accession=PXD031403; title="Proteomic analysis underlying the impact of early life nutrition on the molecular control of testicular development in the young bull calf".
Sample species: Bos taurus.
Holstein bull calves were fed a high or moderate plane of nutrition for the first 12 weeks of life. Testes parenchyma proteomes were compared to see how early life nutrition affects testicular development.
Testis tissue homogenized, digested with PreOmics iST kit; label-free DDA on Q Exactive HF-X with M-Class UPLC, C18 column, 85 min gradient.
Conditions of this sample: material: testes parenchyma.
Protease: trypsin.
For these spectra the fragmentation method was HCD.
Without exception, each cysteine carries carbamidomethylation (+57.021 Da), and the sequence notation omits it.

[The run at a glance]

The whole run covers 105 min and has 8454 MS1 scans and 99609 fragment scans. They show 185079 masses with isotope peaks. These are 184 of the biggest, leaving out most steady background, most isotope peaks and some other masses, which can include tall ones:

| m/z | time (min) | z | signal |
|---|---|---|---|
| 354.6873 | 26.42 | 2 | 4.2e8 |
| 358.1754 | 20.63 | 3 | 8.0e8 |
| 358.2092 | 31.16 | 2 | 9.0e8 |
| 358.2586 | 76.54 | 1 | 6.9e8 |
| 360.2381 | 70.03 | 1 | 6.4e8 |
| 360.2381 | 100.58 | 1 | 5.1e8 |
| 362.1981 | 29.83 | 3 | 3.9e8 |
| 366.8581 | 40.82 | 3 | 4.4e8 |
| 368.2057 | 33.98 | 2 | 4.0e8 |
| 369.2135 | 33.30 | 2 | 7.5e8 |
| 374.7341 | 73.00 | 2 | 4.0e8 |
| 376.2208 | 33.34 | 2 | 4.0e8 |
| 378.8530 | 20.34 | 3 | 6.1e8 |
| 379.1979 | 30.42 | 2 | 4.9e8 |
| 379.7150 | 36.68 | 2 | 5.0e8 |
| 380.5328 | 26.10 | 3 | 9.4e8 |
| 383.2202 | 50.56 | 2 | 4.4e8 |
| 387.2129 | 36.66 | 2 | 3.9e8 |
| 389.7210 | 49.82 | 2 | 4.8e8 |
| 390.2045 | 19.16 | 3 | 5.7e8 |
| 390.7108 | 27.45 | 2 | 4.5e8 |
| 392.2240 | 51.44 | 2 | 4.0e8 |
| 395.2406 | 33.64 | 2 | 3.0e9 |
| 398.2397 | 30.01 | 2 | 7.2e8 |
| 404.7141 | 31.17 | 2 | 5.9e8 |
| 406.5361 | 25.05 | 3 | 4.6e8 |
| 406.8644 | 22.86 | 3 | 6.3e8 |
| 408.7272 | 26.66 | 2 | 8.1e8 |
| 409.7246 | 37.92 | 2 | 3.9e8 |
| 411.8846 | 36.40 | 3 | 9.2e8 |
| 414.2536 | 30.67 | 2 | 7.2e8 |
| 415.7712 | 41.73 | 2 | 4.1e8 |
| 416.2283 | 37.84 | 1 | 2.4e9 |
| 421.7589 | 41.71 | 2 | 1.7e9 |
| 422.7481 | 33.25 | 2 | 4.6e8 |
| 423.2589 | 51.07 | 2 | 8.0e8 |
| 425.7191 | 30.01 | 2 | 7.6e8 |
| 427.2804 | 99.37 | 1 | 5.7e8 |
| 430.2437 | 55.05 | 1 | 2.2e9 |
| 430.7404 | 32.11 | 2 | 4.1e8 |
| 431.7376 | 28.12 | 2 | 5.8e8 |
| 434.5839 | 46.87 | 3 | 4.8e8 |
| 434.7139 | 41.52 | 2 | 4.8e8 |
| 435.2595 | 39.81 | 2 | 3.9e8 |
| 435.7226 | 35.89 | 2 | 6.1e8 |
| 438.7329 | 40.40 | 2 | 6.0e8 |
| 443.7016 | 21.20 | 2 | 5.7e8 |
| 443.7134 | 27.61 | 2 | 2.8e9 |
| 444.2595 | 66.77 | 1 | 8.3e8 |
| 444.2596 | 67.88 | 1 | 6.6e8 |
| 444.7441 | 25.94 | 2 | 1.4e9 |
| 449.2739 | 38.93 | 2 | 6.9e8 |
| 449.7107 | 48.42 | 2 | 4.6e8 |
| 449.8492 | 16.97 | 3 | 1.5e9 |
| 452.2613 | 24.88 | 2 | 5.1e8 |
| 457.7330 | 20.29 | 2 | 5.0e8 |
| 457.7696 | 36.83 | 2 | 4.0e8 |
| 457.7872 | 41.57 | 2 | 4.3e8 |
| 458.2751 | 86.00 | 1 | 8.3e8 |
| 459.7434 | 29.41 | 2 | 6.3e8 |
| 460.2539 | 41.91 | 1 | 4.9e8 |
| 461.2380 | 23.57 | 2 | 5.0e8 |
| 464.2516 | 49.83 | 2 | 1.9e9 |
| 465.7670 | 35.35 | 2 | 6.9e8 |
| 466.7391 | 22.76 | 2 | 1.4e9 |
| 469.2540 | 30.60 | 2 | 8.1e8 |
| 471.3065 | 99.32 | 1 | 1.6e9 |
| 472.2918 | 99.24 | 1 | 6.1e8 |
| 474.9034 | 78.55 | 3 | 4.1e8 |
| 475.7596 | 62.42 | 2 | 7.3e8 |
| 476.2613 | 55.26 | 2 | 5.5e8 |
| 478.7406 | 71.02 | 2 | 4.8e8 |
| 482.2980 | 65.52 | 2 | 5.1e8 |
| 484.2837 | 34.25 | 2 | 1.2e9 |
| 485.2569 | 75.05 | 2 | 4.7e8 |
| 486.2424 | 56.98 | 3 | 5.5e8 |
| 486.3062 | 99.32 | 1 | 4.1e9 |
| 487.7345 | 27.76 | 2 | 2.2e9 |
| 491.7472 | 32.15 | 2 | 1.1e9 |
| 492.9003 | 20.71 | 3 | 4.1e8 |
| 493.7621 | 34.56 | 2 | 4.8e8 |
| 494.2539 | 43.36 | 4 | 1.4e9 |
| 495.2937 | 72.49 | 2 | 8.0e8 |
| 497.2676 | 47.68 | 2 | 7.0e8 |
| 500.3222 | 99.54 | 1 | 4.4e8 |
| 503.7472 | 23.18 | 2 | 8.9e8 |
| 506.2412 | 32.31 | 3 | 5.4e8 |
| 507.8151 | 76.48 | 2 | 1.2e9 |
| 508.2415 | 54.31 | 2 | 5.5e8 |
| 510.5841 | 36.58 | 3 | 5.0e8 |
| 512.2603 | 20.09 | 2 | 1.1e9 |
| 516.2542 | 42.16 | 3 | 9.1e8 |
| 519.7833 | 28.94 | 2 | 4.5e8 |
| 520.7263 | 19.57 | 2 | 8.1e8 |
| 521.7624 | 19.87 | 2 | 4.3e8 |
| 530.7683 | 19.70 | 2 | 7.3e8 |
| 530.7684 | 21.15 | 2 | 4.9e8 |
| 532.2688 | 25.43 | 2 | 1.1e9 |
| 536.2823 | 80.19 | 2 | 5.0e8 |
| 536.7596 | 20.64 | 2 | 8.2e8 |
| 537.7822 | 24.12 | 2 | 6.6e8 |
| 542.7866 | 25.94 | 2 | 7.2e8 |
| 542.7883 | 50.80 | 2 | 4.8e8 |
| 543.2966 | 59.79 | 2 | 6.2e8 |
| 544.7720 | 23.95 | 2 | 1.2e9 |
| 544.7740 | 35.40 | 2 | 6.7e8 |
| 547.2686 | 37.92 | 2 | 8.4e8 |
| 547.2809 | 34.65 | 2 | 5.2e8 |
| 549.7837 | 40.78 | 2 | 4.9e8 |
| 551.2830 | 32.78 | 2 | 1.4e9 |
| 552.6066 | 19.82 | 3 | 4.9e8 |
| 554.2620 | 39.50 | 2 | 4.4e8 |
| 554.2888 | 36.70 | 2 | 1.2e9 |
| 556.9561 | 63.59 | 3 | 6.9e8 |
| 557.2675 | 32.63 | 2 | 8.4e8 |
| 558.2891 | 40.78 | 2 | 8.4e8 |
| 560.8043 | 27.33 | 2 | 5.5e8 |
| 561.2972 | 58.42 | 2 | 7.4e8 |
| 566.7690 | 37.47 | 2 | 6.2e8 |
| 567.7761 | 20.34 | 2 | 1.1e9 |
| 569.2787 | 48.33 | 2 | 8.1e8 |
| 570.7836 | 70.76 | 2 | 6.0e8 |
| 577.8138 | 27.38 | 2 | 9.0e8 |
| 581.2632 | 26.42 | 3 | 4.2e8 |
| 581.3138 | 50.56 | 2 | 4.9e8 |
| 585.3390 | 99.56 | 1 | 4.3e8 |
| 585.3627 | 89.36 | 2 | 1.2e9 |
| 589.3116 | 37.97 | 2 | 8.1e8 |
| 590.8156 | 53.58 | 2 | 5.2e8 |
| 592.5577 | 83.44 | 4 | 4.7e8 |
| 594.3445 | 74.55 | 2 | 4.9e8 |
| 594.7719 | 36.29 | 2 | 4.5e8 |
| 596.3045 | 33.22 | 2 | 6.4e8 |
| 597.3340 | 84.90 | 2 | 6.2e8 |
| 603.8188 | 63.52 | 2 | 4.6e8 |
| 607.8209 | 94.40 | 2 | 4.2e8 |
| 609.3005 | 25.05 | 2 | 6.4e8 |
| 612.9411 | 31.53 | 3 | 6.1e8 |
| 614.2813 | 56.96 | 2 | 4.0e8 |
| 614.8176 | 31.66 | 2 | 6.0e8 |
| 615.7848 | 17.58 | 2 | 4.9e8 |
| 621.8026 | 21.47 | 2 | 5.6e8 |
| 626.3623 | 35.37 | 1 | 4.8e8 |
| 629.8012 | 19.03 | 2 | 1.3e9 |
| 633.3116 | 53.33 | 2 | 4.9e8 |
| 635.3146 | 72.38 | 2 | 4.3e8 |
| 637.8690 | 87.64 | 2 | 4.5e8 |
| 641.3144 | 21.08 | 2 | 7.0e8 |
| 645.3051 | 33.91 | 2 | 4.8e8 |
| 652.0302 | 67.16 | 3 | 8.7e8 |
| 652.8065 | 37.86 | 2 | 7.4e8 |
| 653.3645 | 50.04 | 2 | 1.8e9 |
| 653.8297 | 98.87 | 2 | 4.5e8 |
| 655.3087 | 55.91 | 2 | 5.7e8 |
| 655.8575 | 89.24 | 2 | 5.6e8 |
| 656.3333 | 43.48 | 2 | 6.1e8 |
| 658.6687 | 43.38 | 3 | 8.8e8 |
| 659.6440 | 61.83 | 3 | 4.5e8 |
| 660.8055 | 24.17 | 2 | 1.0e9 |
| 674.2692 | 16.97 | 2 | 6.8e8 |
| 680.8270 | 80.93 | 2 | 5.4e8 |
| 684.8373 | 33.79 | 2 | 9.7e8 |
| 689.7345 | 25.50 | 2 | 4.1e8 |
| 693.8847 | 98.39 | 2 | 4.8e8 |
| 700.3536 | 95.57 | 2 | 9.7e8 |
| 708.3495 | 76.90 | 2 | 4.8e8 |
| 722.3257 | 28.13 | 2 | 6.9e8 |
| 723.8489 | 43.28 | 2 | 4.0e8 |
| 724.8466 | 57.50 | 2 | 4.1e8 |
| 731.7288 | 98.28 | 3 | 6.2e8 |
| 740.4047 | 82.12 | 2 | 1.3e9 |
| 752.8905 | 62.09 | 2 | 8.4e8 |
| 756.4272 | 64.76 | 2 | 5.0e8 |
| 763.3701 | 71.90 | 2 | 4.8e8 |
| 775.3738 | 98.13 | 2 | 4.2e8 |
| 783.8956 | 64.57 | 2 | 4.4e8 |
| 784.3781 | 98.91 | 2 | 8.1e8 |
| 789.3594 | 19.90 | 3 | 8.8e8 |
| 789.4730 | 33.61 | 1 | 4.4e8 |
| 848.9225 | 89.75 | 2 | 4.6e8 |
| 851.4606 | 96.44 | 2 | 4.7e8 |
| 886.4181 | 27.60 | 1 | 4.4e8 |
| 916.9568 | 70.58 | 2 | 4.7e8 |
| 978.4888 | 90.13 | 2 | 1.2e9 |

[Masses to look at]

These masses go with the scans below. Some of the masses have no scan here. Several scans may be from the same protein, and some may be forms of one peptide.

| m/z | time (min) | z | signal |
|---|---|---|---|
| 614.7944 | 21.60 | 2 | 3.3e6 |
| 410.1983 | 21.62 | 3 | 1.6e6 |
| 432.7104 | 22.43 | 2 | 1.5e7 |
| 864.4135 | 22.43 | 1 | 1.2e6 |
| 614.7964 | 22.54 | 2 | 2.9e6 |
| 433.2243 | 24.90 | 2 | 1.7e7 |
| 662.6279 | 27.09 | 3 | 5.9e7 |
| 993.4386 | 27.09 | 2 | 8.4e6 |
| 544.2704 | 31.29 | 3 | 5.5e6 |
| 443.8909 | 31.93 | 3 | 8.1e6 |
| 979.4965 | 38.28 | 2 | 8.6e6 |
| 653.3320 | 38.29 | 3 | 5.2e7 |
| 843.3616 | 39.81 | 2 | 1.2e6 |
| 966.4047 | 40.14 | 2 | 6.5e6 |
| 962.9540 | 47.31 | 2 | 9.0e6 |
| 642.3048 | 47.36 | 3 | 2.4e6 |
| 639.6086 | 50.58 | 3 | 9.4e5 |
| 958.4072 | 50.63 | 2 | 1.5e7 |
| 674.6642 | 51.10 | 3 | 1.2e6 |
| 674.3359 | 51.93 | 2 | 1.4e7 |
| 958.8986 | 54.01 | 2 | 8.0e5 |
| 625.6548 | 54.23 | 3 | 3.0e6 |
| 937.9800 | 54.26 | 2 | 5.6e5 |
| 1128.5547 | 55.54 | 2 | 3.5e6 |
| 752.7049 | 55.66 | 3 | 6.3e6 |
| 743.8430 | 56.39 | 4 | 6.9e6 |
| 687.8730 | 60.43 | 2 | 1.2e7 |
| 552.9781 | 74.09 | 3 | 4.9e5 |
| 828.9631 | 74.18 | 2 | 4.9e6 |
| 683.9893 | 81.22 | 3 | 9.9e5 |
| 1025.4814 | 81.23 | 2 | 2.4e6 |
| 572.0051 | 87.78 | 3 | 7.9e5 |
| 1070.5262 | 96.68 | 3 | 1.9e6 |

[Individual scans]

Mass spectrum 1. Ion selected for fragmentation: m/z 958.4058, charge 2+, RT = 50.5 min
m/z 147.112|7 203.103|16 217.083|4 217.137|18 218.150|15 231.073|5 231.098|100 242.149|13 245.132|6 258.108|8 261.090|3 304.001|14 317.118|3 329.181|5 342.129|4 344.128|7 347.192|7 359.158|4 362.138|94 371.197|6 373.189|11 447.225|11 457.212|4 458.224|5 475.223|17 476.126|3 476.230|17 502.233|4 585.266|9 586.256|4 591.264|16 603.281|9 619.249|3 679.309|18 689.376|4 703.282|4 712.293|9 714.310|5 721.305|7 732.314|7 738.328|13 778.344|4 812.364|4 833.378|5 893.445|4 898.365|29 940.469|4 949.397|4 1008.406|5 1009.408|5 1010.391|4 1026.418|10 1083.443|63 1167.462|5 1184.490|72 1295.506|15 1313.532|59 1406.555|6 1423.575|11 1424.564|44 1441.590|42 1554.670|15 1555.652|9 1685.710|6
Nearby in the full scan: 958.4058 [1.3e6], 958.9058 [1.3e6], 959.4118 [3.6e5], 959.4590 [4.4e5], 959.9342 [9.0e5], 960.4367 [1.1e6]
Candidate: TEMIQETGQCFDEEAK (confidence 0.99)
From: A-kinase anchoring protein 12 (AKAP12, A0A3Q1MSB2)
Matched peaks:
mz,ion
147.11,y1
203.10,a2
217.14,int(MI-CO)
218.15,y2
231.10,b2
242.15,int(IQ)
245.13,int(MI)
258.11,int(QE)
261.09,int(EM)
329.18,y3-H2O
344.13,b3-H2O
347.19,y3
359.16,int(QET)
362.14,b3
373.19,int(MIQ)
447.23,a4
457.21,b4-H2O
458.22,y4-H2O
475.22,b4
476.23,y4
502.23,int(EMIQ)
585.27,b5-H2O
586.26,b5-NH3
591.26,y5
603.28,b5
712.29,y12-H2O^2
714.31,b6-H2O
721.31,y12^2
732.31,b6
738.33,y6
833.38,b7
898.37,y7
949.40,p-H2O^2
1008.41,y8-H2O
1009.41,y8-NH3
1026.42,y8
1083.44,y9
1167.46,y10-NH3
1184.49,y10
1295.51,y11-H2O
1313.53,y11
1423.58,b12-NH3
1424.56,y12-NH3
1441.59,y12
1554.67,y13
1685.71,y14

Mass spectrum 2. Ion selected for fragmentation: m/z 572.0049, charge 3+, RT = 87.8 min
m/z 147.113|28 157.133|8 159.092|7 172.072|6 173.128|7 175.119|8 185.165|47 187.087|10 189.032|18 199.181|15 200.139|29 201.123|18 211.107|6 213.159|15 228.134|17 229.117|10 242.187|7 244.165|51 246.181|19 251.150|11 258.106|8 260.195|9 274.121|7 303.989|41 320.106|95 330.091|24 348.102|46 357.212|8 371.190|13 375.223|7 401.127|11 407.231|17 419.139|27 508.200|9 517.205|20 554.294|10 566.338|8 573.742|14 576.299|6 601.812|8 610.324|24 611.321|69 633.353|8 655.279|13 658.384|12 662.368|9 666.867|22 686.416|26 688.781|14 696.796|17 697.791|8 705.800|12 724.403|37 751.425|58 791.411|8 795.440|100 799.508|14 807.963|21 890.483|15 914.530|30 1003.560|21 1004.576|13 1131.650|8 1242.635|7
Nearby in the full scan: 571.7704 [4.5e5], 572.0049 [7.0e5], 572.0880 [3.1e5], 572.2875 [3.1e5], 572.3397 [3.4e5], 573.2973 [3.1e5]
Candidate: VLGEAIKIVETTEALK (confidence 0.99)
From: A-kinase anchoring protein 12 (AKAP12, A0A3Q1MSB2)
Matched peaks:
mz,ion
147.11,y1
185.17,a2
213.16,b2
242.19,a3
258.11,int(GEA)
260.20,y2
371.19,int(LGEA)
566.34,y10^2
658.38,y12^2
662.37,y6
751.43,y14^2
791.41,y7
807.96,y15^2
890.48,y8
1003.56,y9
1131.65,y10

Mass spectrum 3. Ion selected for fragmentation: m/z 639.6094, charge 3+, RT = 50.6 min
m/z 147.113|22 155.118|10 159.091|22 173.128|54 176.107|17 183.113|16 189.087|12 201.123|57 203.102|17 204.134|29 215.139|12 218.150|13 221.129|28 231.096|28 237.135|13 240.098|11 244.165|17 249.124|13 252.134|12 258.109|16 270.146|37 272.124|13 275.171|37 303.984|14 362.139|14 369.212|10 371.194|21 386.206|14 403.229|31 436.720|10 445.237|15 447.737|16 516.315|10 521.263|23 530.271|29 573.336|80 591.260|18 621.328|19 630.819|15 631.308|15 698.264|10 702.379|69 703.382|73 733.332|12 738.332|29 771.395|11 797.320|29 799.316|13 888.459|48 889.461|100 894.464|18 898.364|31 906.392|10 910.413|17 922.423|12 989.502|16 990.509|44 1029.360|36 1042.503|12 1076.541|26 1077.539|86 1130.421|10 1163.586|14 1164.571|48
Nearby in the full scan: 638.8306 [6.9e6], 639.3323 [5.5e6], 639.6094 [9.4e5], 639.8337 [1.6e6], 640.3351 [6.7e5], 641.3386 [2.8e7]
Candidate: TEMIQETGQCFDEEAK via the M+1 peak (confidence 0.90)
From: A-kinase anchoring protein 12 (AKAP12, A0A3Q1MSB2)
Matched peaks:
mz,ion
147.11,y1
201.12,y2-NH3
203.10,a2
218.15,y2
231.10,b2
362.14,b3
591.26,y5
738.33,y6
898.36,y7

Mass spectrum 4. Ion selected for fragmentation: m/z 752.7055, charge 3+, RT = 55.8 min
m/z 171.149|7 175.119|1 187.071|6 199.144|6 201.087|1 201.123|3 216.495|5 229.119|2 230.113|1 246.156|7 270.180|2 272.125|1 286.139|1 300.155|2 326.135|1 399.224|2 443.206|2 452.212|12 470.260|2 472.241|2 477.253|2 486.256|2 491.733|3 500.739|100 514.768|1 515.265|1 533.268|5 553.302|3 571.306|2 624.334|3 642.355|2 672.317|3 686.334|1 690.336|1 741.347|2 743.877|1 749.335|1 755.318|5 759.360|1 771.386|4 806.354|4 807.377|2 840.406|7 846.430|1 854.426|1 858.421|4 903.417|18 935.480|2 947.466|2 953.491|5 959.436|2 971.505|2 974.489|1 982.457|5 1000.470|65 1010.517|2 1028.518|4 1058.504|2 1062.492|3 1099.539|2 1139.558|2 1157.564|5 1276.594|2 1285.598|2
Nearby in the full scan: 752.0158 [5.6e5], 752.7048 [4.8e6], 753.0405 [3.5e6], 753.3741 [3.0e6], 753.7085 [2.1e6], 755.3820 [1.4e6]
Candidate: VVAEATAESLGEVPPGTDSAEAR (confidence 0.99)
From: A-kinase anchoring protein 12 (AKAP12, A0A3Q1MSB2)
Matched peaks:
mz,ion
171.15,a2
175.12,y1
187.07,int(GE)
199.14,b2
201.09,int(AE)
201.12,int(SL)
229.12,int(EV)
246.16,y2
270.18,b3
272.13,int(AEA)
286.14,int(GEV)
300.16,int(VAE)
399.22,b4
443.21,y9-H2O^2
452.21,y9^2
470.26,b5
491.73,y10-H2O^2
500.74,y10^2
533.27,y5
553.30,b6-H2O
571.31,b6
624.33,b7-H2O
771.39,b8
840.41,b9-H2O
858.42,b9
903.42,y9
953.49,b10-H2O
971.51,b10
982.46,y10-H2O
1000.47,y10
1010.52,b11-H2O
1028.52,b11
1099.54,y11
1139.56,b12-H2O
1157.56,b12
1285.60,y13

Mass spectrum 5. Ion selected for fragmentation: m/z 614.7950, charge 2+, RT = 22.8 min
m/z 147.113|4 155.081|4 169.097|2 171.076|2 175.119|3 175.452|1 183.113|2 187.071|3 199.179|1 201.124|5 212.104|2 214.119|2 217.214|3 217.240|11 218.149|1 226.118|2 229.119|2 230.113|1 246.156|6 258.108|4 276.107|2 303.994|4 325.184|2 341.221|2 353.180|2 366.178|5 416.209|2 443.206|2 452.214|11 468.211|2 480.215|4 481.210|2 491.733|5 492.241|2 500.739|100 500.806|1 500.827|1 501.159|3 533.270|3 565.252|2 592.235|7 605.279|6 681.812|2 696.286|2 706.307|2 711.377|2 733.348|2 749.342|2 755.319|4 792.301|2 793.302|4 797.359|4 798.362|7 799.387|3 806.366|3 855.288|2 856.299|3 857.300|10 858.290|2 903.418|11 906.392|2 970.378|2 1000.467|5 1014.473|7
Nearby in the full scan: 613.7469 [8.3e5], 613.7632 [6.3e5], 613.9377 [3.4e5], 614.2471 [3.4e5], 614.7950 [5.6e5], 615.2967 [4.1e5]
Relative to scan 4, this peptide measures about 1027.52 Da lighter. Recurring here: scan 4's y1, y2, y5, y9, y9^2, y10 and y10^2.
Candidate: EVPPGTDSAEAR (confidence 0.99)
From: A-kinase anchoring protein 12 (AKAP12, A0A3Q1MSB2)
Matched peaks:
mz,ion
155.08,int(PG)
175.12,y1
201.12,a2
229.12,b2
246.16,y2
353.18,int(PPGT)
443.21,y9-H2O^2
452.21,y9^2
468.21,int(PPGTD)
491.73,y10-H2O^2
500.74,y10^2
533.27,y5
749.34,y7
806.37,y8
903.42,y9
1000.47,y10

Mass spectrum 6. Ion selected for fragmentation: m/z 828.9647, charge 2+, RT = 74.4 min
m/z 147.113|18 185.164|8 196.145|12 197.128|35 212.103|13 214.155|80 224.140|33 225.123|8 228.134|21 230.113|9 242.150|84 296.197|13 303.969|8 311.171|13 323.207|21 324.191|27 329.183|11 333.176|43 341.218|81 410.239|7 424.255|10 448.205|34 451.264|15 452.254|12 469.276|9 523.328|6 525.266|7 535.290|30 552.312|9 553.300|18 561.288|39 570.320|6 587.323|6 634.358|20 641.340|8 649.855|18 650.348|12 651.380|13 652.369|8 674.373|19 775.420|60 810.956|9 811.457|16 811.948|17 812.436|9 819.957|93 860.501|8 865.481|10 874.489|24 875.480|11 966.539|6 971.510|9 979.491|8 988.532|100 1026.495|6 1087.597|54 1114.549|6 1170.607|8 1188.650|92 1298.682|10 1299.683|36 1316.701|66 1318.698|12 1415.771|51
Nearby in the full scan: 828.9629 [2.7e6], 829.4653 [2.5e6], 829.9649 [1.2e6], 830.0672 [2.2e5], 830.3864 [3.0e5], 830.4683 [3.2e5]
Candidate: QLVQTVNVTIIDGEK (confidence 0.99)
From: A-kinase anchoring protein 12 (AKAP12, A0A3Q1MSB2)
Matched peaks:
mz,ion
147.11,y1
212.10,int(QT-H2O)
214.16,a2
224.14,b2-H2O
225.12,b2-NH3
228.13,int(VQ)
230.11,int(QT)
242.15,b2
311.17,int(VQT-H2O)
323.21,b3-H2O
324.19,b3-NH3
329.18,int(VQT)
333.18,y3
341.22,b3
448.21,y4
451.26,b4-H2O
452.25,b4-NH3
469.28,b4
552.31,b5-H2O
553.30,b5-NH3
561.29,y5
570.32,b5
649.86,y12-H2O^2
650.35,y12-NH3^2
651.38,b6-H2O
652.37,b6-NH3
674.37,y6
775.42,y7
819.96,p-H2O^2
865.48,b8-NH3
874.49,y8
971.51,y9-NH3
988.53,y9
1087.60,y10
1188.65,y11
1298.68,y12-H2O
1299.68,y12-NH3
1316.70,y12
1415.77,y13

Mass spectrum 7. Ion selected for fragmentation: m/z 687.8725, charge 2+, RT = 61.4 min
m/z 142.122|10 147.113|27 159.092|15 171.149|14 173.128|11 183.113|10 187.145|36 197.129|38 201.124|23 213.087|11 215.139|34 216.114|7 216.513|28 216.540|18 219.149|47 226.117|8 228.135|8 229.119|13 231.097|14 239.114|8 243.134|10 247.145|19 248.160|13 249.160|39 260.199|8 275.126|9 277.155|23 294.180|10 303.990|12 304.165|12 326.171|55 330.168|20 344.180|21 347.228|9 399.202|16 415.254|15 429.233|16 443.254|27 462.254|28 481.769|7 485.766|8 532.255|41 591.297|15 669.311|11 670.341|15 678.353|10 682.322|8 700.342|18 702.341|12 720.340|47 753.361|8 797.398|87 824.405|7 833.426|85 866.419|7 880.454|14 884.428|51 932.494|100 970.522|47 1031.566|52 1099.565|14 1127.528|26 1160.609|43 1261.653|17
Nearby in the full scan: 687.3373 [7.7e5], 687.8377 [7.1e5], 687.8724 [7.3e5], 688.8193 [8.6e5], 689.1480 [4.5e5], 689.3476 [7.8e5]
Candidate: ITEVVLEEDVTK (confidence 0.99)
From: A-kinase anchoring protein 12 (AKAP12, A0A3Q1MSB2)
Matched peaks:
mz,ion
147.11,y1
173.13,int(VT-CO)
183.11,int(VT-H2O)
187.15,a2
197.13,b2-H2O
201.12,int(VT)
213.09,int(TE-H2O)
215.14,b2
229.12,int(EV)
231.10,int(TE)
243.13,int(LE)
248.16,y2
326.17,b3-H2O
330.17,int(TEV)
344.18,b3
347.23,y3
415.25,a4
429.23,int(TEVV)
443.25,b4
462.25,y4
591.30,y5
720.34,y6
833.43,y7
932.49,y8
1031.57,y9
1160.61,y10
1261.65,y11

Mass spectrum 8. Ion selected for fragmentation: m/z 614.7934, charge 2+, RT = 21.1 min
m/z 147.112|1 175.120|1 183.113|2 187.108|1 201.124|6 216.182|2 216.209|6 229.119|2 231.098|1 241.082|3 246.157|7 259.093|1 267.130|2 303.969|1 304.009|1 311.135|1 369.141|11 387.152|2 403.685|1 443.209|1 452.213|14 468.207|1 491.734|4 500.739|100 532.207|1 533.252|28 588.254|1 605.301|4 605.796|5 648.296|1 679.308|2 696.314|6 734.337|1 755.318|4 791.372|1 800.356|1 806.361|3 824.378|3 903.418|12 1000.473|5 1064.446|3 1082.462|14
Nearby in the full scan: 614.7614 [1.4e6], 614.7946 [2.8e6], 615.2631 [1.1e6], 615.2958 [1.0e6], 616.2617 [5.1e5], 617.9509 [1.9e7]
The same precursor as scan 5, but 2 min earlier. Recurring here: that scan's b2, y1, y2, y8, y9, y9^2, y10 and y10^2.
Candidate: EVPPGTDSAEAR (confidence 0.99)
From: A-kinase anchoring protein 12 (AKAP12, A0A3Q1MSB2)
Matched peaks:
mz,ion
175.12,y1
201.12,a2
229.12,b2
246.16,y2
403.69,y8^2
443.21,y9-H2O^2
452.21,y9^2
468.21,int(PPGTD)
491.73,y10-H2O^2
500.74,y10^2
605.80,p-H2O^2
648.30,y6
696.31,b7
806.36,y8
903.42,y9
1000.47,y10

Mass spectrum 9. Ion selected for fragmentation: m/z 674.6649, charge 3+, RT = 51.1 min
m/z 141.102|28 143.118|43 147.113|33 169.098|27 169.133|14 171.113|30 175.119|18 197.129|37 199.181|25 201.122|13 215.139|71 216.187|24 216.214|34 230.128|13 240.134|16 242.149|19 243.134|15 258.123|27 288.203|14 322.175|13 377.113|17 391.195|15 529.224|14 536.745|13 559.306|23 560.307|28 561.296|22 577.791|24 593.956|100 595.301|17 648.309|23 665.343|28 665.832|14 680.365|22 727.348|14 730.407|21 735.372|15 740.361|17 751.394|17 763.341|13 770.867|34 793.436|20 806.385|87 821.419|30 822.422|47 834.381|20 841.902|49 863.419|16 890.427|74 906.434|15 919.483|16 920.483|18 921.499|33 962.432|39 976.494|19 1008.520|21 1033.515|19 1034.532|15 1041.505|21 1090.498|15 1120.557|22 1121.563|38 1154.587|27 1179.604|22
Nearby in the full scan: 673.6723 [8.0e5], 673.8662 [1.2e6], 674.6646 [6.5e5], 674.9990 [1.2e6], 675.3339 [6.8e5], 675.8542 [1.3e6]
Candidate: ELPAASSDFQLQEERSSK (confidence 0.99)
From: A-kinase anchoring protein 12 (AKAP12, A0A3Q1MSB2)
Matched peaks:
mz,ion
147.11,y1
215.14,a2
240.13,int(PAA)
243.13,b2
322.18,b3-H2O
529.22,int(PAASSD)
593.96,y16^3
727.35,y12^2
735.37,y6
770.87,y13^2
806.39,y14^2
841.90,y15^2
863.42,y7
890.43,y16^2

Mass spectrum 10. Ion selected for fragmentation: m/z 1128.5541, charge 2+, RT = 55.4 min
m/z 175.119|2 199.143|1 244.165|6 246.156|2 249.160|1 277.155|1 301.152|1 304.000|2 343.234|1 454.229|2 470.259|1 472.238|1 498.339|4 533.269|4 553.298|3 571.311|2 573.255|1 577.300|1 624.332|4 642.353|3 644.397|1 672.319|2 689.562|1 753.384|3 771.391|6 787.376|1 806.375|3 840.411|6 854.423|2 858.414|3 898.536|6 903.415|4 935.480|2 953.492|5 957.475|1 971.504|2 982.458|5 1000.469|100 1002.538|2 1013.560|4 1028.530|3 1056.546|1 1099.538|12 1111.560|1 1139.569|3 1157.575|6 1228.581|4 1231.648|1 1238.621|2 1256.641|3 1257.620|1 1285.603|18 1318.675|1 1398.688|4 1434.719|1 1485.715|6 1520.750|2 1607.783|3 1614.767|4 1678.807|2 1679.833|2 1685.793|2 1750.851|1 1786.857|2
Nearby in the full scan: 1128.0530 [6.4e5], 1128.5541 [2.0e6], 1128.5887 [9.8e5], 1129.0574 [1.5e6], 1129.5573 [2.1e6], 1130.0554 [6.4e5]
Same neutral mass as scan 4, at another charge and at about the same time. Shared peaks include that scan's b12, y1, y2, y5, y9, y10, y11 and y13.
Candidate: VVAEATAESLGEVPPGTDSAEAR (confidence 0.99)
From: A-kinase anchoring protein 12 (AKAP12, A0A3Q1MSB2)
Matched peaks:
mz,ion
175.12,y1
199.14,b2
246.16,y2
470.26,b5
533.27,y5
553.30,b6-H2O
571.31,b6
624.33,b7-H2O
642.35,b7
753.38,b8-H2O
771.39,b8
806.38,y8
840.41,b9-H2O
858.41,b9
903.42,y9
953.49,b10-H2O
971.50,b10
982.46,y10-H2O
1000.47,y10
1028.53,b11
1099.54,y11
1139.57,b12-H2O
1157.58,b12
1228.58,y12
1238.62,b13-H2O
1256.64,b13
1285.60,y13
1398.69,y14
1485.72,y15
1614.77,y16
1685.79,y17
1786.86,y18

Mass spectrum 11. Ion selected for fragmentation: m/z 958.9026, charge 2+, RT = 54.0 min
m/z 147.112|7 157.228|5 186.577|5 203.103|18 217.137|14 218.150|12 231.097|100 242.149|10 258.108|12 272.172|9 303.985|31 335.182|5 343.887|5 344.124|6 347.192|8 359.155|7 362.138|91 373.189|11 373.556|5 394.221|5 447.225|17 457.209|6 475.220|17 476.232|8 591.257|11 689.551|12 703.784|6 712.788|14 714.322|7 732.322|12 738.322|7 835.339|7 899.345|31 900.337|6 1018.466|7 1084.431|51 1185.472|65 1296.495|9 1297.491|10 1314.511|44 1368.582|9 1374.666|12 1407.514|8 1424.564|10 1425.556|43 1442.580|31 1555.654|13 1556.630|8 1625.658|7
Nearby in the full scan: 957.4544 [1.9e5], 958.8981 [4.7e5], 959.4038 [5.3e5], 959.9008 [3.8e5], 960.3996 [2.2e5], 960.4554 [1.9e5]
Relative to scan 1, this peptide measures about 0.99 Da heavier. The peaks in common include that scan's b4, b6, y1, y2, y3, y4, y5 and y6. Shifted by that mass: that scan's y9 to 1084.43, y10 to 1185.47, y11 to 1314.51, y12 to 1442.58, y13 to 1555.65.
Candidate: TEMIQETGQ[+0.9840]CFDEEAK (confidence 0.75)
From: A-kinase anchoring protein 12 (AKAP12, A0A3Q1MSB2), if the peptide is right
Matched peaks:
mz,ion
147.11,y1
203.10,a2
218.15,y2
231.10,b2
242.15,int(IQ)
258.11,int(QE)
344.12,b3-H2O
347.19,y3
359.16,int(QET)
362.14,b3
373.19,int(MIQ)
447.23,a4
457.21,b4-H2O
475.22,b4
476.23,y4
591.26,y5
712.79,y12-H2O^2
714.32,b6-H2O
732.32,b6
738.32,y6
835.34,y14-NH3^2
1084.43,y9
1185.47,y10
1296.50,y11-H2O
1297.49,y11-NH3
1314.51,y11
1424.56,y12-H2O
1425.56,y12-NH3
1442.58,y12
1555.65,y13

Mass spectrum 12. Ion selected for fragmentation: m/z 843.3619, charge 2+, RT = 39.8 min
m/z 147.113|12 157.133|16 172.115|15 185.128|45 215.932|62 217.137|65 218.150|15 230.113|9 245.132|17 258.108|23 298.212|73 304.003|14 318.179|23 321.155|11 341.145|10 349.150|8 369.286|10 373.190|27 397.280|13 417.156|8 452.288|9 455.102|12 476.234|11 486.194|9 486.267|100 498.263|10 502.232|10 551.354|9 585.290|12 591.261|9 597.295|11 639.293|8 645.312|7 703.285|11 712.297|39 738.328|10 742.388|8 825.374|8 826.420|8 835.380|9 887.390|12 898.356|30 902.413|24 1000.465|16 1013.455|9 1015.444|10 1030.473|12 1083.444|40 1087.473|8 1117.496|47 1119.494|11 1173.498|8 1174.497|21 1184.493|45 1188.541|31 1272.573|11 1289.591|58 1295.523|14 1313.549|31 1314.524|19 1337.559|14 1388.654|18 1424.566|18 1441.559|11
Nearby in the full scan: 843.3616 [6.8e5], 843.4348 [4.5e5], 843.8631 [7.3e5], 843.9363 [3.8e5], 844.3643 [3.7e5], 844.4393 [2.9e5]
Compared with scan 1, the neutral mass is about 230.09 Da lighter. Recurring here: that scan's y2, y4, y5, y6, y7, y9, y10 and y11. Moved by the same mass: scan 1's b4 to 245.13 (b2 here), b5 to 373.19 (b3 here), b6 to 502.23 (b4 here).
Candidate: MIQETGQCFDEEAK (confidence 0.99)
From: A-kinase anchoring protein 12 (AKAP12, A0A3Q1MSB2)
Matched peaks:
mz,ion
147.11,y1
217.14,a2
218.15,y2
245.13,b2
373.19,b3
476.23,y4
502.23,b4
591.26,y5
712.30,y12-H2O^2
738.33,y6
898.36,y7
1083.44,y9
1184.49,y10
1295.52,y11-H2O
1313.55,y11
1424.57,y12-NH3

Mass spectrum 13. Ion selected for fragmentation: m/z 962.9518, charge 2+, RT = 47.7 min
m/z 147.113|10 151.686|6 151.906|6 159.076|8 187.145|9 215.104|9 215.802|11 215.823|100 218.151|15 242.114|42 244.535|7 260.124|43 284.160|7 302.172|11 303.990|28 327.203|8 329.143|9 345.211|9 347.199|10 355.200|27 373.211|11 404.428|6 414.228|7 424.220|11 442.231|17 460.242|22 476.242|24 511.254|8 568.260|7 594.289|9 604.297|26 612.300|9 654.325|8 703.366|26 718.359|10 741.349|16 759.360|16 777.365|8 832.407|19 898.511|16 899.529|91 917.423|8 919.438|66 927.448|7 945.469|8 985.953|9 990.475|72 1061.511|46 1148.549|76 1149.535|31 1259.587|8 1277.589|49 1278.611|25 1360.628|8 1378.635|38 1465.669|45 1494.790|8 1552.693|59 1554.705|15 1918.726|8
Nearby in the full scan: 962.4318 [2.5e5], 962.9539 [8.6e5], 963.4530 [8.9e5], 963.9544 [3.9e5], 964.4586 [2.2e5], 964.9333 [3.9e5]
Candidate: SATLSSTESAASEVQEEAK (confidence 0.99)
From: A-kinase anchoring protein 12 (AKAP12, A0A3Q1MSB2)
Matched peaks:
mz,ion
147.11,y1
159.08,b2
218.15,y2
242.11,b3-H2O
260.12,b3
284.16,int(TLS-H2O)
302.17,int(TLS)
347.20,y3
355.20,b4-H2O
373.21,b4
442.23,b5-H2O
460.24,b5
476.24,y4
604.30,y5
703.37,y6
759.36,b8-H2O
777.37,b8
832.41,y7
917.42,b10-H2O
919.44,y8
990.48,y9
1061.51,y10
1148.55,y11
1259.59,y12-H2O
1277.59,y12
1360.63,y13-H2O
1378.64,y13
1465.67,y14
1552.69,y15

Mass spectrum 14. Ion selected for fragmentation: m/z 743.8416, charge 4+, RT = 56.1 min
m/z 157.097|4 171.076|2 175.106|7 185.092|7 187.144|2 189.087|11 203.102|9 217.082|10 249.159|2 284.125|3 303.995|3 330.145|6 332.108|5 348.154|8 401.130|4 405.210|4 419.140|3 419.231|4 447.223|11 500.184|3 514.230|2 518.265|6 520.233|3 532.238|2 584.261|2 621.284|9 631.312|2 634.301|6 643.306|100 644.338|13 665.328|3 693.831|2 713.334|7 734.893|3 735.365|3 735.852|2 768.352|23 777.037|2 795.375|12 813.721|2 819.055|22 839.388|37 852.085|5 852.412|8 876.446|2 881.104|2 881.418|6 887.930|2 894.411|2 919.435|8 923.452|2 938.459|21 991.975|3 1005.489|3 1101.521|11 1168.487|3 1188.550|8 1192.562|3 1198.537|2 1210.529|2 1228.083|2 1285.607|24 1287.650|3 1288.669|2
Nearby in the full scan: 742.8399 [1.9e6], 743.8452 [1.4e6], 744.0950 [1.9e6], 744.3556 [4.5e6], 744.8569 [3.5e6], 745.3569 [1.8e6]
Candidate: SEDSVAGSGAEHAASEAEPGKEESWVSIR (confidence 0.90)
From: A-kinase anchoring protein 12 (AKAP12, A0A3Q1MSB2)
Matched peaks:
mz,ion
189.09,a2
217.08,b2
284.13,int(EPG)
332.11,b3
401.13,b4-H2O
419.14,b4
644.34,y11^2
735.37,y13-H2O^2
735.85,y13-NH3^2
795.38,y23^3
819.06,y24^3
852.09,y25^3
852.41,y15^2
876.45,y7
881.10,y26^3
887.93,y16^2
919.44,y27^3
923.45,y17^2
991.98,y18^2
1005.49,y8
1192.56,y23^2
1228.08,y24^2
1287.65,y11

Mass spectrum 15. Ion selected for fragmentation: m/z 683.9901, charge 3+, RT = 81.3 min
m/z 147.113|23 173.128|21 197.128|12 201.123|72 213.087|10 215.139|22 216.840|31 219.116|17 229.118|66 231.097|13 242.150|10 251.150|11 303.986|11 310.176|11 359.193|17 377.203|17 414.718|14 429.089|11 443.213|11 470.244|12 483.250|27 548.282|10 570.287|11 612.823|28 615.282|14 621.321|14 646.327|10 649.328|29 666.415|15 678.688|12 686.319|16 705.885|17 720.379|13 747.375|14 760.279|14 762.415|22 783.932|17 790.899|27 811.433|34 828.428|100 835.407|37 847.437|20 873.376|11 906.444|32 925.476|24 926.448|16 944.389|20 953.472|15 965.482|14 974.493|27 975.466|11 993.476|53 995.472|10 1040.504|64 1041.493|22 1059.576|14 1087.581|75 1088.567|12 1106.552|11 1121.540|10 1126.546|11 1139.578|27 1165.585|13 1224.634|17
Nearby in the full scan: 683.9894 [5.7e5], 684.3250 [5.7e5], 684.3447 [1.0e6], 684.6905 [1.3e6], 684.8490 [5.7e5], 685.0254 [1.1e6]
Candidate: EEPSMEGLALSADTEITEK (confidence 0.99)
From: A-kinase anchoring protein 12 (AKAP12, A0A3Q1MSB2)
Matched peaks:
mz,ion
147.11,y1
231.10,a2
359.19,y3-H2O
377.20,y3
720.38,y6
760.28,b7
835.41,y7
873.38,b8
906.44,y8
975.47,y9-H2O
993.48,y9
1106.55,y10
Probably mixed in: RPIELSDYIHPVCLPDK/3 at m/z 684.69, with b7 811.43, y7 828.43, b8 974.49, b9 1087.58, b10 1224.63

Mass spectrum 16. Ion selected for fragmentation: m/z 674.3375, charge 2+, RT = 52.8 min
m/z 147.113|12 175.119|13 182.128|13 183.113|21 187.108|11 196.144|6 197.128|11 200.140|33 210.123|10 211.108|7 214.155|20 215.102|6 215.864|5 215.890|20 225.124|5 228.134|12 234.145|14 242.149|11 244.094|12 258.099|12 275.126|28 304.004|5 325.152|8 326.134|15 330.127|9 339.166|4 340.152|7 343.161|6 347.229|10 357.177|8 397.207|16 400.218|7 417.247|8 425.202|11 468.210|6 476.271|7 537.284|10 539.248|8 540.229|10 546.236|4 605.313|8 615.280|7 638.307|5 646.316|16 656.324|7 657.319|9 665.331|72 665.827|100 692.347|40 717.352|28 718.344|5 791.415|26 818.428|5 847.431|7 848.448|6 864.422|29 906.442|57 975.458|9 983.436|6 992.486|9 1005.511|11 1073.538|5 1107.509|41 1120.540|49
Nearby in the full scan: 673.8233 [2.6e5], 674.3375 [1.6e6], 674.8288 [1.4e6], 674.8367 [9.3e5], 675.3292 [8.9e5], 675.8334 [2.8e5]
Candidate: QVDVDVSEELSK (confidence 0.99)
From: A-kinase anchoring protein 12 (AKAP12, A0A3Q1MSB2)
Matched peaks:
mz,ion
147.11,y1
187.11,int(VS)
200.14,a2
210.12,b2-H2O
211.11,b2-NH3
215.10,int(VD)
228.13,b2
234.15,y2
325.15,b3-H2O
326.13,b3-NH3
330.13,int(DVD)
343.16,b3
347.23,y3
425.20,b4-NH3
476.27,y4
539.25,b5-H2O
540.23,b5-NH3
605.31,y5
656.32,b6
665.33,p-H2O^2
665.83,p-NH3^2
692.35,y6
791.42,y7
906.44,y8
983.44,b9-H2O
1005.51,y9
1120.54,y10

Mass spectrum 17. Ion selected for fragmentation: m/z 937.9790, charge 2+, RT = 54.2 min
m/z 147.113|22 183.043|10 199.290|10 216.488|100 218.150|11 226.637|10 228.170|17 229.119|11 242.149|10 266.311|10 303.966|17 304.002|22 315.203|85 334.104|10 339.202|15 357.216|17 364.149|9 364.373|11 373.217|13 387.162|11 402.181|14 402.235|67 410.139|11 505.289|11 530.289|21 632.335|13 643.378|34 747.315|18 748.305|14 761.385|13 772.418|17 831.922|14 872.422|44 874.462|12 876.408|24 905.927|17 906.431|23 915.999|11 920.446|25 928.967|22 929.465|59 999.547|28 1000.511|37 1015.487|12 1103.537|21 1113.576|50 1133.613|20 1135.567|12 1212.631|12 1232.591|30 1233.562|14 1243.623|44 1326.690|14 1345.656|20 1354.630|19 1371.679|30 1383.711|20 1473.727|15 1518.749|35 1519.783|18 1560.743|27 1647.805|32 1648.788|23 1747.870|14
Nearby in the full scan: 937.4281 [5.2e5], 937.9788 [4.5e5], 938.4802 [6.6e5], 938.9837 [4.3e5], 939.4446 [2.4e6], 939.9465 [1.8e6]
Candidate: KVEFQEN[+0.9840]NIELQSPAK (confidence 0.98)
From: A-kinase anchoring protein 12 (AKAP12, A0A3Q1MSB2)
Matched peaks:
mz,ion
147.11,y1
218.15,y2
228.17,b2
229.12,int(VE)
242.15,int(LQ)
315.20,y3
339.20,b3-H2O
357.22,b3
402.24,y4
530.29,y5
632.34,b5
643.38,y6
761.39,b6
772.42,y7
876.41,b7
928.97,p-H2O^2
929.47,p-NH3^2
999.55,y9
1103.54,b9
1232.59,b10
1243.62,y11
1345.66,b11
1354.63,y12-NH3
1371.68,y12
1473.73,b12
1518.75,y13
1560.74,b13
1647.81,y14

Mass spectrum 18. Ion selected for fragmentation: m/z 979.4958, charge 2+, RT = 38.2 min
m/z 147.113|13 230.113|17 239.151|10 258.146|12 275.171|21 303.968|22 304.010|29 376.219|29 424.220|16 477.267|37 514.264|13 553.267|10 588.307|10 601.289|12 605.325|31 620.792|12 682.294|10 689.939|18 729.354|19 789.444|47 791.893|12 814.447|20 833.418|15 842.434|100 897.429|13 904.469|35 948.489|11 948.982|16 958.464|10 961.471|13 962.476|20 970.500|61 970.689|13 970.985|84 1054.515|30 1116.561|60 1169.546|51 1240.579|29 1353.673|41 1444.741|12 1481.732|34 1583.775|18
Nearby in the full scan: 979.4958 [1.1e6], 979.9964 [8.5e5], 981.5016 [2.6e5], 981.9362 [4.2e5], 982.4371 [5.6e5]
Candidate: VREESQLPDDAIQTTQK (confidence 0.99)
From: A-kinase anchoring protein 12 (AKAP12, A0A3Q1MSB2)
Matched peaks:
mz,ion
147.11,y1
230.11,int(QT)
239.15,b2-NH3
258.15,y2-NH3
275.17,y2
376.22,y3
477.27,y4
514.26,b4
588.31,y5-NH3
601.29,b5
605.33,y5
620.79,b11^2
729.35,b6
789.44,y7
791.89,b14^2
814.45,a7
833.42,b15-H2O^2
842.43,b7
897.43,b16-H2O^2
904.47,y8
970.50,p-H2O^2
970.99,p-NH3^2
1054.52,b9
1116.56,y10
1169.55,b10
1240.58,b11
1353.67,b12
1444.74,y13
1481.73,b13

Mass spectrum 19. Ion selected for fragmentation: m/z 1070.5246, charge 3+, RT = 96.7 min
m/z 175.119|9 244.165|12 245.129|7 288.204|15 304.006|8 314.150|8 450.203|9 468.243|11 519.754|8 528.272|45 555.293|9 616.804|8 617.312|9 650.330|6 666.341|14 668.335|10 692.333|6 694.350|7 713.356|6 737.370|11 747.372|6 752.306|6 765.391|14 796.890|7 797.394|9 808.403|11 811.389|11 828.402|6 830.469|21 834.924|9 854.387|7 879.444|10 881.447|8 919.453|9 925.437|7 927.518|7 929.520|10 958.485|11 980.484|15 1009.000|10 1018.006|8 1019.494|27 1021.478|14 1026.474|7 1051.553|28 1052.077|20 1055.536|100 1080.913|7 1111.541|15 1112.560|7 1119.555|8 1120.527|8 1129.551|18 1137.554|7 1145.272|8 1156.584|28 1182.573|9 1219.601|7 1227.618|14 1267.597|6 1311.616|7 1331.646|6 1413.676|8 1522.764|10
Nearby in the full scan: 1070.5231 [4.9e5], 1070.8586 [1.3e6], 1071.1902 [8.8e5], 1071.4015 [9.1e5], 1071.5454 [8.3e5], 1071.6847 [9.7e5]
Candidate: APSWISASVTEPLEQAEGEATPPSEEVLER (confidence 0.90)
From: A-kinase anchoring protein 12 (AKAP12, A0A3Q1MSB2)
Matched peaks:
mz,ion
175.12,y1
468.24,int(PLEQ)
519.75,y9-NH3^2
528.27,y9^2
555.29,b5
713.36,b7
881.45,b9-H2O
958.49,y8
1055.54,y9
1111.54,b11-H2O
1129.55,b11
1156.58,y10
1227.62,y11
1413.68,y13

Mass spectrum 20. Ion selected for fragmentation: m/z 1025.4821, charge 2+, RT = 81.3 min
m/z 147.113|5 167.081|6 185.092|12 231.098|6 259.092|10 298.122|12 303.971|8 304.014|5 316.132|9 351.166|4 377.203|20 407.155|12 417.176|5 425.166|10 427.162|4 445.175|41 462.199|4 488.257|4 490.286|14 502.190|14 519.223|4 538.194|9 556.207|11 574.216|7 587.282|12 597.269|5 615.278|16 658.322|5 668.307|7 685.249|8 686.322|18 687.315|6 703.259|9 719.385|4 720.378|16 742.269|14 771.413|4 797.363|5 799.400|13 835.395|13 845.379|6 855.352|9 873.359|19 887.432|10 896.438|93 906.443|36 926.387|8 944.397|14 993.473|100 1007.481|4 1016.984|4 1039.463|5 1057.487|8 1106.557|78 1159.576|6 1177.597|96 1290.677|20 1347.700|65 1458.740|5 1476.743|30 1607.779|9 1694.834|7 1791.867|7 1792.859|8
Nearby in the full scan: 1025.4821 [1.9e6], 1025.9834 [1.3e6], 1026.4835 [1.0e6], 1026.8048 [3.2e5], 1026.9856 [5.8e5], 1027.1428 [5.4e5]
Same neutral mass as scan 15, at another charge and at about the same time. Recurring here: that scan's b8, y1, y3, y6, y8, y9 and y10.
Candidate: EEPSMEGLALSADTEITEK (confidence 0.99)
From: A-kinase anchoring protein 12 (AKAP12, A0A3Q1MSB2)
Matched peaks:
mz,ion
147.11,y1
167.08,int(PS-H2O)
185.09,int(PS)
231.10,a2
259.09,b2
298.12,int(PSM-H2O)
316.13,int(PSM)
377.20,y3
425.17,b4-H2O
445.18,int(EPSM)
490.29,y4
556.21,b5-H2O
574.22,b5
615.28,int(PSMEGL)
685.25,b6-H2O
703.26,b6
720.38,y6
742.27,b7-H2O
855.35,b8-H2O
873.36,b8
887.43,y17-H2O^2
896.44,y17^2
906.44,y8
926.39,b9-H2O
944.40,b9
993.47,y9
1057.49,b10
1106.56,y10
1159.58,y11-H2O
1177.60,y11
1290.68,y12
1347.70,y13
1458.74,y14-H2O
1476.74,y14
1607.78,y15
1791.87,y17
1792.86,y17 13C

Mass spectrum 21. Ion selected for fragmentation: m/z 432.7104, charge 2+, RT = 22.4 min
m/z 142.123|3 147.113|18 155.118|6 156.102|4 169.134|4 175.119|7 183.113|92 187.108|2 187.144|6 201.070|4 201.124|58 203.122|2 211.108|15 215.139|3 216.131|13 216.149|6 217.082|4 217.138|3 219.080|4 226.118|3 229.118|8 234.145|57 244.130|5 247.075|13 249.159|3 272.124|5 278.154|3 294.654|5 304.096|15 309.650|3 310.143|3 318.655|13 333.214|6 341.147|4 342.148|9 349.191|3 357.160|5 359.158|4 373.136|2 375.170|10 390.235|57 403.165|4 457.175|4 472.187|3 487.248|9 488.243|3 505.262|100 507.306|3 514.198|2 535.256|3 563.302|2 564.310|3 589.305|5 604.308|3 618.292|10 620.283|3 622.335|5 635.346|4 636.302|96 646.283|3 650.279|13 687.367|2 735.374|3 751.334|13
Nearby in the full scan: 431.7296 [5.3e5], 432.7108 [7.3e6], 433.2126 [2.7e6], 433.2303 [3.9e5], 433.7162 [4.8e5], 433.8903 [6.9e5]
Candidate: EVMDGVSK (confidence 0.99)
From: A-kinase anchoring protein 12 (AKAP12, A0A3Q1MSB2)
Matched peaks:
mz,ion
147.11,y1
187.11,y4-NH3^2
201.12,a2
211.11,b2-H2O
219.08,int(MD-CO)
229.12,b2
234.15,y2
244.13,y5-H2O^2
247.08,int(MD)
272.12,int(DGV)
304.10,int(MDG)
309.65,y6-H2O^2
310.14,y6-NH3^2
318.66,y6^2
333.21,y3
342.15,b3-H2O
359.16,int(DGVS)
390.24,y4
403.17,int(VMDG)
457.18,b4-H2O
487.25,y5-H2O
505.26,y5
514.20,b5-H2O
618.29,y6-H2O
636.30,y6
735.37,y7

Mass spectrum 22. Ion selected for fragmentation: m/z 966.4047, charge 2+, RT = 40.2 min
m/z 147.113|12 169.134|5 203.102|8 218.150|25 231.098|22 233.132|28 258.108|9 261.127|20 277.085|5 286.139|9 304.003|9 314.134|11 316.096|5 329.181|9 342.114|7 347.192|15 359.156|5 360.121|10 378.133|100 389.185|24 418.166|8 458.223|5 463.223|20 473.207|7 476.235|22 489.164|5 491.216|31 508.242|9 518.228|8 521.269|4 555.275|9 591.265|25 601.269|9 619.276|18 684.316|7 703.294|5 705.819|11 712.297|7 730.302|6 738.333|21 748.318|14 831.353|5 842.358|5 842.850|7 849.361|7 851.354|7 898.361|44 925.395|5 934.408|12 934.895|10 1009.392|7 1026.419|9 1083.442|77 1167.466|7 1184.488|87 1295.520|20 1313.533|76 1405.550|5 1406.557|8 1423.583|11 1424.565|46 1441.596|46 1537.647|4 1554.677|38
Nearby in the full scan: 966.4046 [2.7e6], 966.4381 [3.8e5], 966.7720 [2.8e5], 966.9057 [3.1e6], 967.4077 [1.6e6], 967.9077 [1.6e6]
Compared with scan 1, the neutral mass is about 16.00 Da heavier. Recurring here: that scan's y6, y7, y8, y9, y10, y11, y12 and y13. Shifted by that mass: that scan's b3 to 378.13, b4 to 491.22, b5 to 619.28, b6 to 748.32, b7 to 849.36.
Candidate: TEM[+15.9949]IQETGQCFDEEAK (confidence 0.99)
From: A-kinase anchoring protein 12 (AKAP12, A0A3Q1MSB2)
Matched peaks:
mz,ion
147.11,y1
203.10,a2
218.15,y2
231.10,b2
233.13,int(M[+15.9949]I-CO)
258.11,int(QE)
261.13,int(M[+15.9949]I)
277.09,int(EM[+15.9949])
314.13,b3-CH4SO
329.18,y3-H2O
347.19,y3
359.16,int(QET)
360.12,b3-H2O
378.13,b3
389.19,int(M[+15.9949]IQ)
458.22,y4-H2O
463.22,a4
473.21,b4-H2O
476.24,y4
491.22,b4
518.23,int(EM[+15.9949]IQ)
555.28,b5-CH4SO
591.27,y5
601.27,b5-H2O
619.28,b5
684.32,b6-CH4SO
712.30,y12-H2O^2
730.30,b6-H2O
738.33,y6
748.32,b6
831.35,b7-H2O
842.36,y14-H2O^2
842.85,y14-NH3^2
849.36,b7
851.35,y14^2
898.36,y7
934.41,p-CH4SO^2
1009.39,y8-NH3
1026.42,y8
1083.44,y9
1167.47,y10-NH3
1184.49,y10
1295.52,y11-H2O
1313.53,y11
1423.58,y12-H2O
1424.57,y12-NH3
1441.60,y12
1537.65,y13-NH3
1554.68,y13

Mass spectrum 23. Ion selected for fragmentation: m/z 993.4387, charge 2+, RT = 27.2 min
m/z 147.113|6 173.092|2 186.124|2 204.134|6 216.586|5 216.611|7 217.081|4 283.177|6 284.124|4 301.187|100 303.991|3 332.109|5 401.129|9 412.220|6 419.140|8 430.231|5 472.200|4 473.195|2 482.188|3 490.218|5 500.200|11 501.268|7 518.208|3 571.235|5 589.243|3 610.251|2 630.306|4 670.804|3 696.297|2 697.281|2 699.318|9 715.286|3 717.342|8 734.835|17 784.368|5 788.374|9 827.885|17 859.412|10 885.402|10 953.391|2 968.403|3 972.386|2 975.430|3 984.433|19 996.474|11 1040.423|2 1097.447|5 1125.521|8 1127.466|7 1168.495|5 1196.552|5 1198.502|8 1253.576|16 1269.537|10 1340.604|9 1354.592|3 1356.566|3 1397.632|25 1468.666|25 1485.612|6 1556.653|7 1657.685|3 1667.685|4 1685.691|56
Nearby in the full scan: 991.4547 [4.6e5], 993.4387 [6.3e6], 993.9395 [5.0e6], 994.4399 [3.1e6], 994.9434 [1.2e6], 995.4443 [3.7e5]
Compared with scan 14, this peptide measures about 986.47 Da lighter. Shared peaks include that scan's b2, b3 and b4. Shifted by that mass, divided by the ion's charge: that scan's y23^2 to 699.32 (y15^2 here), y24^2 to 734.84 (y16^2 here).
Candidate: SEDSVAGSGAEHAASEAEPGK (confidence 0.99)
From: A-kinase anchoring protein 12 (AKAP12, A0A3Q1MSB2)
Matched peaks:
mz,ion
147.11,y1
186.12,y2-H2O
204.13,y2
217.08,b2
283.18,y3-H2O
284.12,int(EPG)
301.19,y3
332.11,b3
401.13,b4-H2O
412.22,y4-H2O
419.14,b4
430.23,y4
490.22,a5
500.20,b5-H2O
501.27,y5
518.21,b5
571.24,b6-H2O
589.24,b6
630.31,y6
670.80,y14^2
699.32,y15^2
715.29,b8-H2O
717.34,y7
734.84,y16^2
784.37,y17^2
788.37,y8
827.89,y18^2
859.41,y9
885.40,y19^2
972.39,b11-H2O
984.43,p-H2O^2
996.47,y10
1125.52,y11
1127.47,b12
1196.55,y12
1198.50,b13
1253.58,y13
1269.54,b14
1340.60,y14
1356.57,b15
1397.63,y15
1468.67,y16
1485.61,b16
1556.65,b17
1657.69,a18
1667.69,b18-H2O
1685.69,b18

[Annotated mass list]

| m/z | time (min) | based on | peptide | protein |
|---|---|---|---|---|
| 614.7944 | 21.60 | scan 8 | EVPPGTDSAEAR | AKAP12 |
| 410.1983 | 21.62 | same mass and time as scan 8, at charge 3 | EVPPGTDSAEAR | AKAP12 |
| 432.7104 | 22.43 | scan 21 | EVMDGVSK | AKAP12 |
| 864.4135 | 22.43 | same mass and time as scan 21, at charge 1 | EVMDGVSK | AKAP12 |
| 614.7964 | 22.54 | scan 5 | EVPPGTDSAEAR | AKAP12 |
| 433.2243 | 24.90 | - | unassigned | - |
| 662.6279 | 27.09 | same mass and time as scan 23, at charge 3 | SEDSVAGSGAEHAASEAEPGK | AKAP12 |
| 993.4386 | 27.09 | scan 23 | SEDSVAGSGAEHAASEAEPGK | AKAP12 |
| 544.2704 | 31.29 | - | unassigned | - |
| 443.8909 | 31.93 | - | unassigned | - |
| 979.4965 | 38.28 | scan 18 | VREESQLPDDAIQTTQK | AKAP12 |
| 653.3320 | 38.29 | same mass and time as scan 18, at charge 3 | VREESQLPDDAIQTTQK | AKAP12 |
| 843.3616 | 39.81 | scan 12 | MIQETGQCFDEEAK | AKAP12 |
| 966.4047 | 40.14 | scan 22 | TEM[+15.9949]IQETGQCFDEEAK | AKAP12 |
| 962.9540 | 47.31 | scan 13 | SATLSSTESAASEVQEEAK | AKAP12 |
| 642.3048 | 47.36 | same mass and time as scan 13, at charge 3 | SATLSSTESAASEVQEEAK | AKAP12 |
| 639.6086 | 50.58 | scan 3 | TEMIQETGQCFDEEAK via the M+1 peak | AKAP12 |
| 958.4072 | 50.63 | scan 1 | TEMIQETGQCFDEEAK | AKAP12 |
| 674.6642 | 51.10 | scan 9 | ELPAASSDFQLQEERSSK | AKAP12 |
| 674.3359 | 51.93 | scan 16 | QVDVDVSEELSK | AKAP12 |
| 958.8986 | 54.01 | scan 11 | TEMIQETGQ[+0.9840]CFDEEAK (uncertain) | AKAP12, if the peptide is right |
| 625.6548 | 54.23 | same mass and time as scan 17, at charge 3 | KVEFQEN[+0.9840]NIELQSPAK | AKAP12 |
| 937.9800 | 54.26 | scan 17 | KVEFQEN[+0.9840]NIELQSPAK | AKAP12 |
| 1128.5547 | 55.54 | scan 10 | VVAEATAESLGEVPPGTDSAEAR | AKAP12 |
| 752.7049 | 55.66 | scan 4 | VVAEATAESLGEVPPGTDSAEAR | AKAP12 |
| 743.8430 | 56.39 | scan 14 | SEDSVAGSGAEHAASEAEPGKEESWVSIR | AKAP12 |
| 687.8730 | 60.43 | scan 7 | ITEVVLEEDVTK | AKAP12 |
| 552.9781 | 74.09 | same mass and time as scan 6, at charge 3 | QLVQTVNVTIIDGEK | AKAP12 |
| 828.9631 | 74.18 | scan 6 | QLVQTVNVTIIDGEK | AKAP12 |
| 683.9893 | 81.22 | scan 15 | EEPSMEGLALSADTEITEK | AKAP12 |
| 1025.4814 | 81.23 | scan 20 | EEPSMEGLALSADTEITEK | AKAP12 |
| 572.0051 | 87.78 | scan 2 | VLGEAIKIVETTEALK | AKAP12 |
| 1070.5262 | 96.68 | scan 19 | APSWISASVTEPLEQAEGEATPPSEEVLER | AKAP12 |

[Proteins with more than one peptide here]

- Scans 1, 2, 3, 4, 5, 6, 7, 8, 9, 10, 12, 13, 14, 15, 16, 17, 18, 19, 20, 21, 22 and 23: 17 peptides of A-kinase anchoring protein 12 (AKAP12, A0A3Q1MSB2). These scans cover residues 615-633, 755-783, 851-862, 886-915, 1016-1032, 1055-1062, 1078-1100, 1185-1202, 1226-1260, 1262-1289, 1335-1349 and 1391-1406 of its 1740 residues. Scan 11 may belong here too.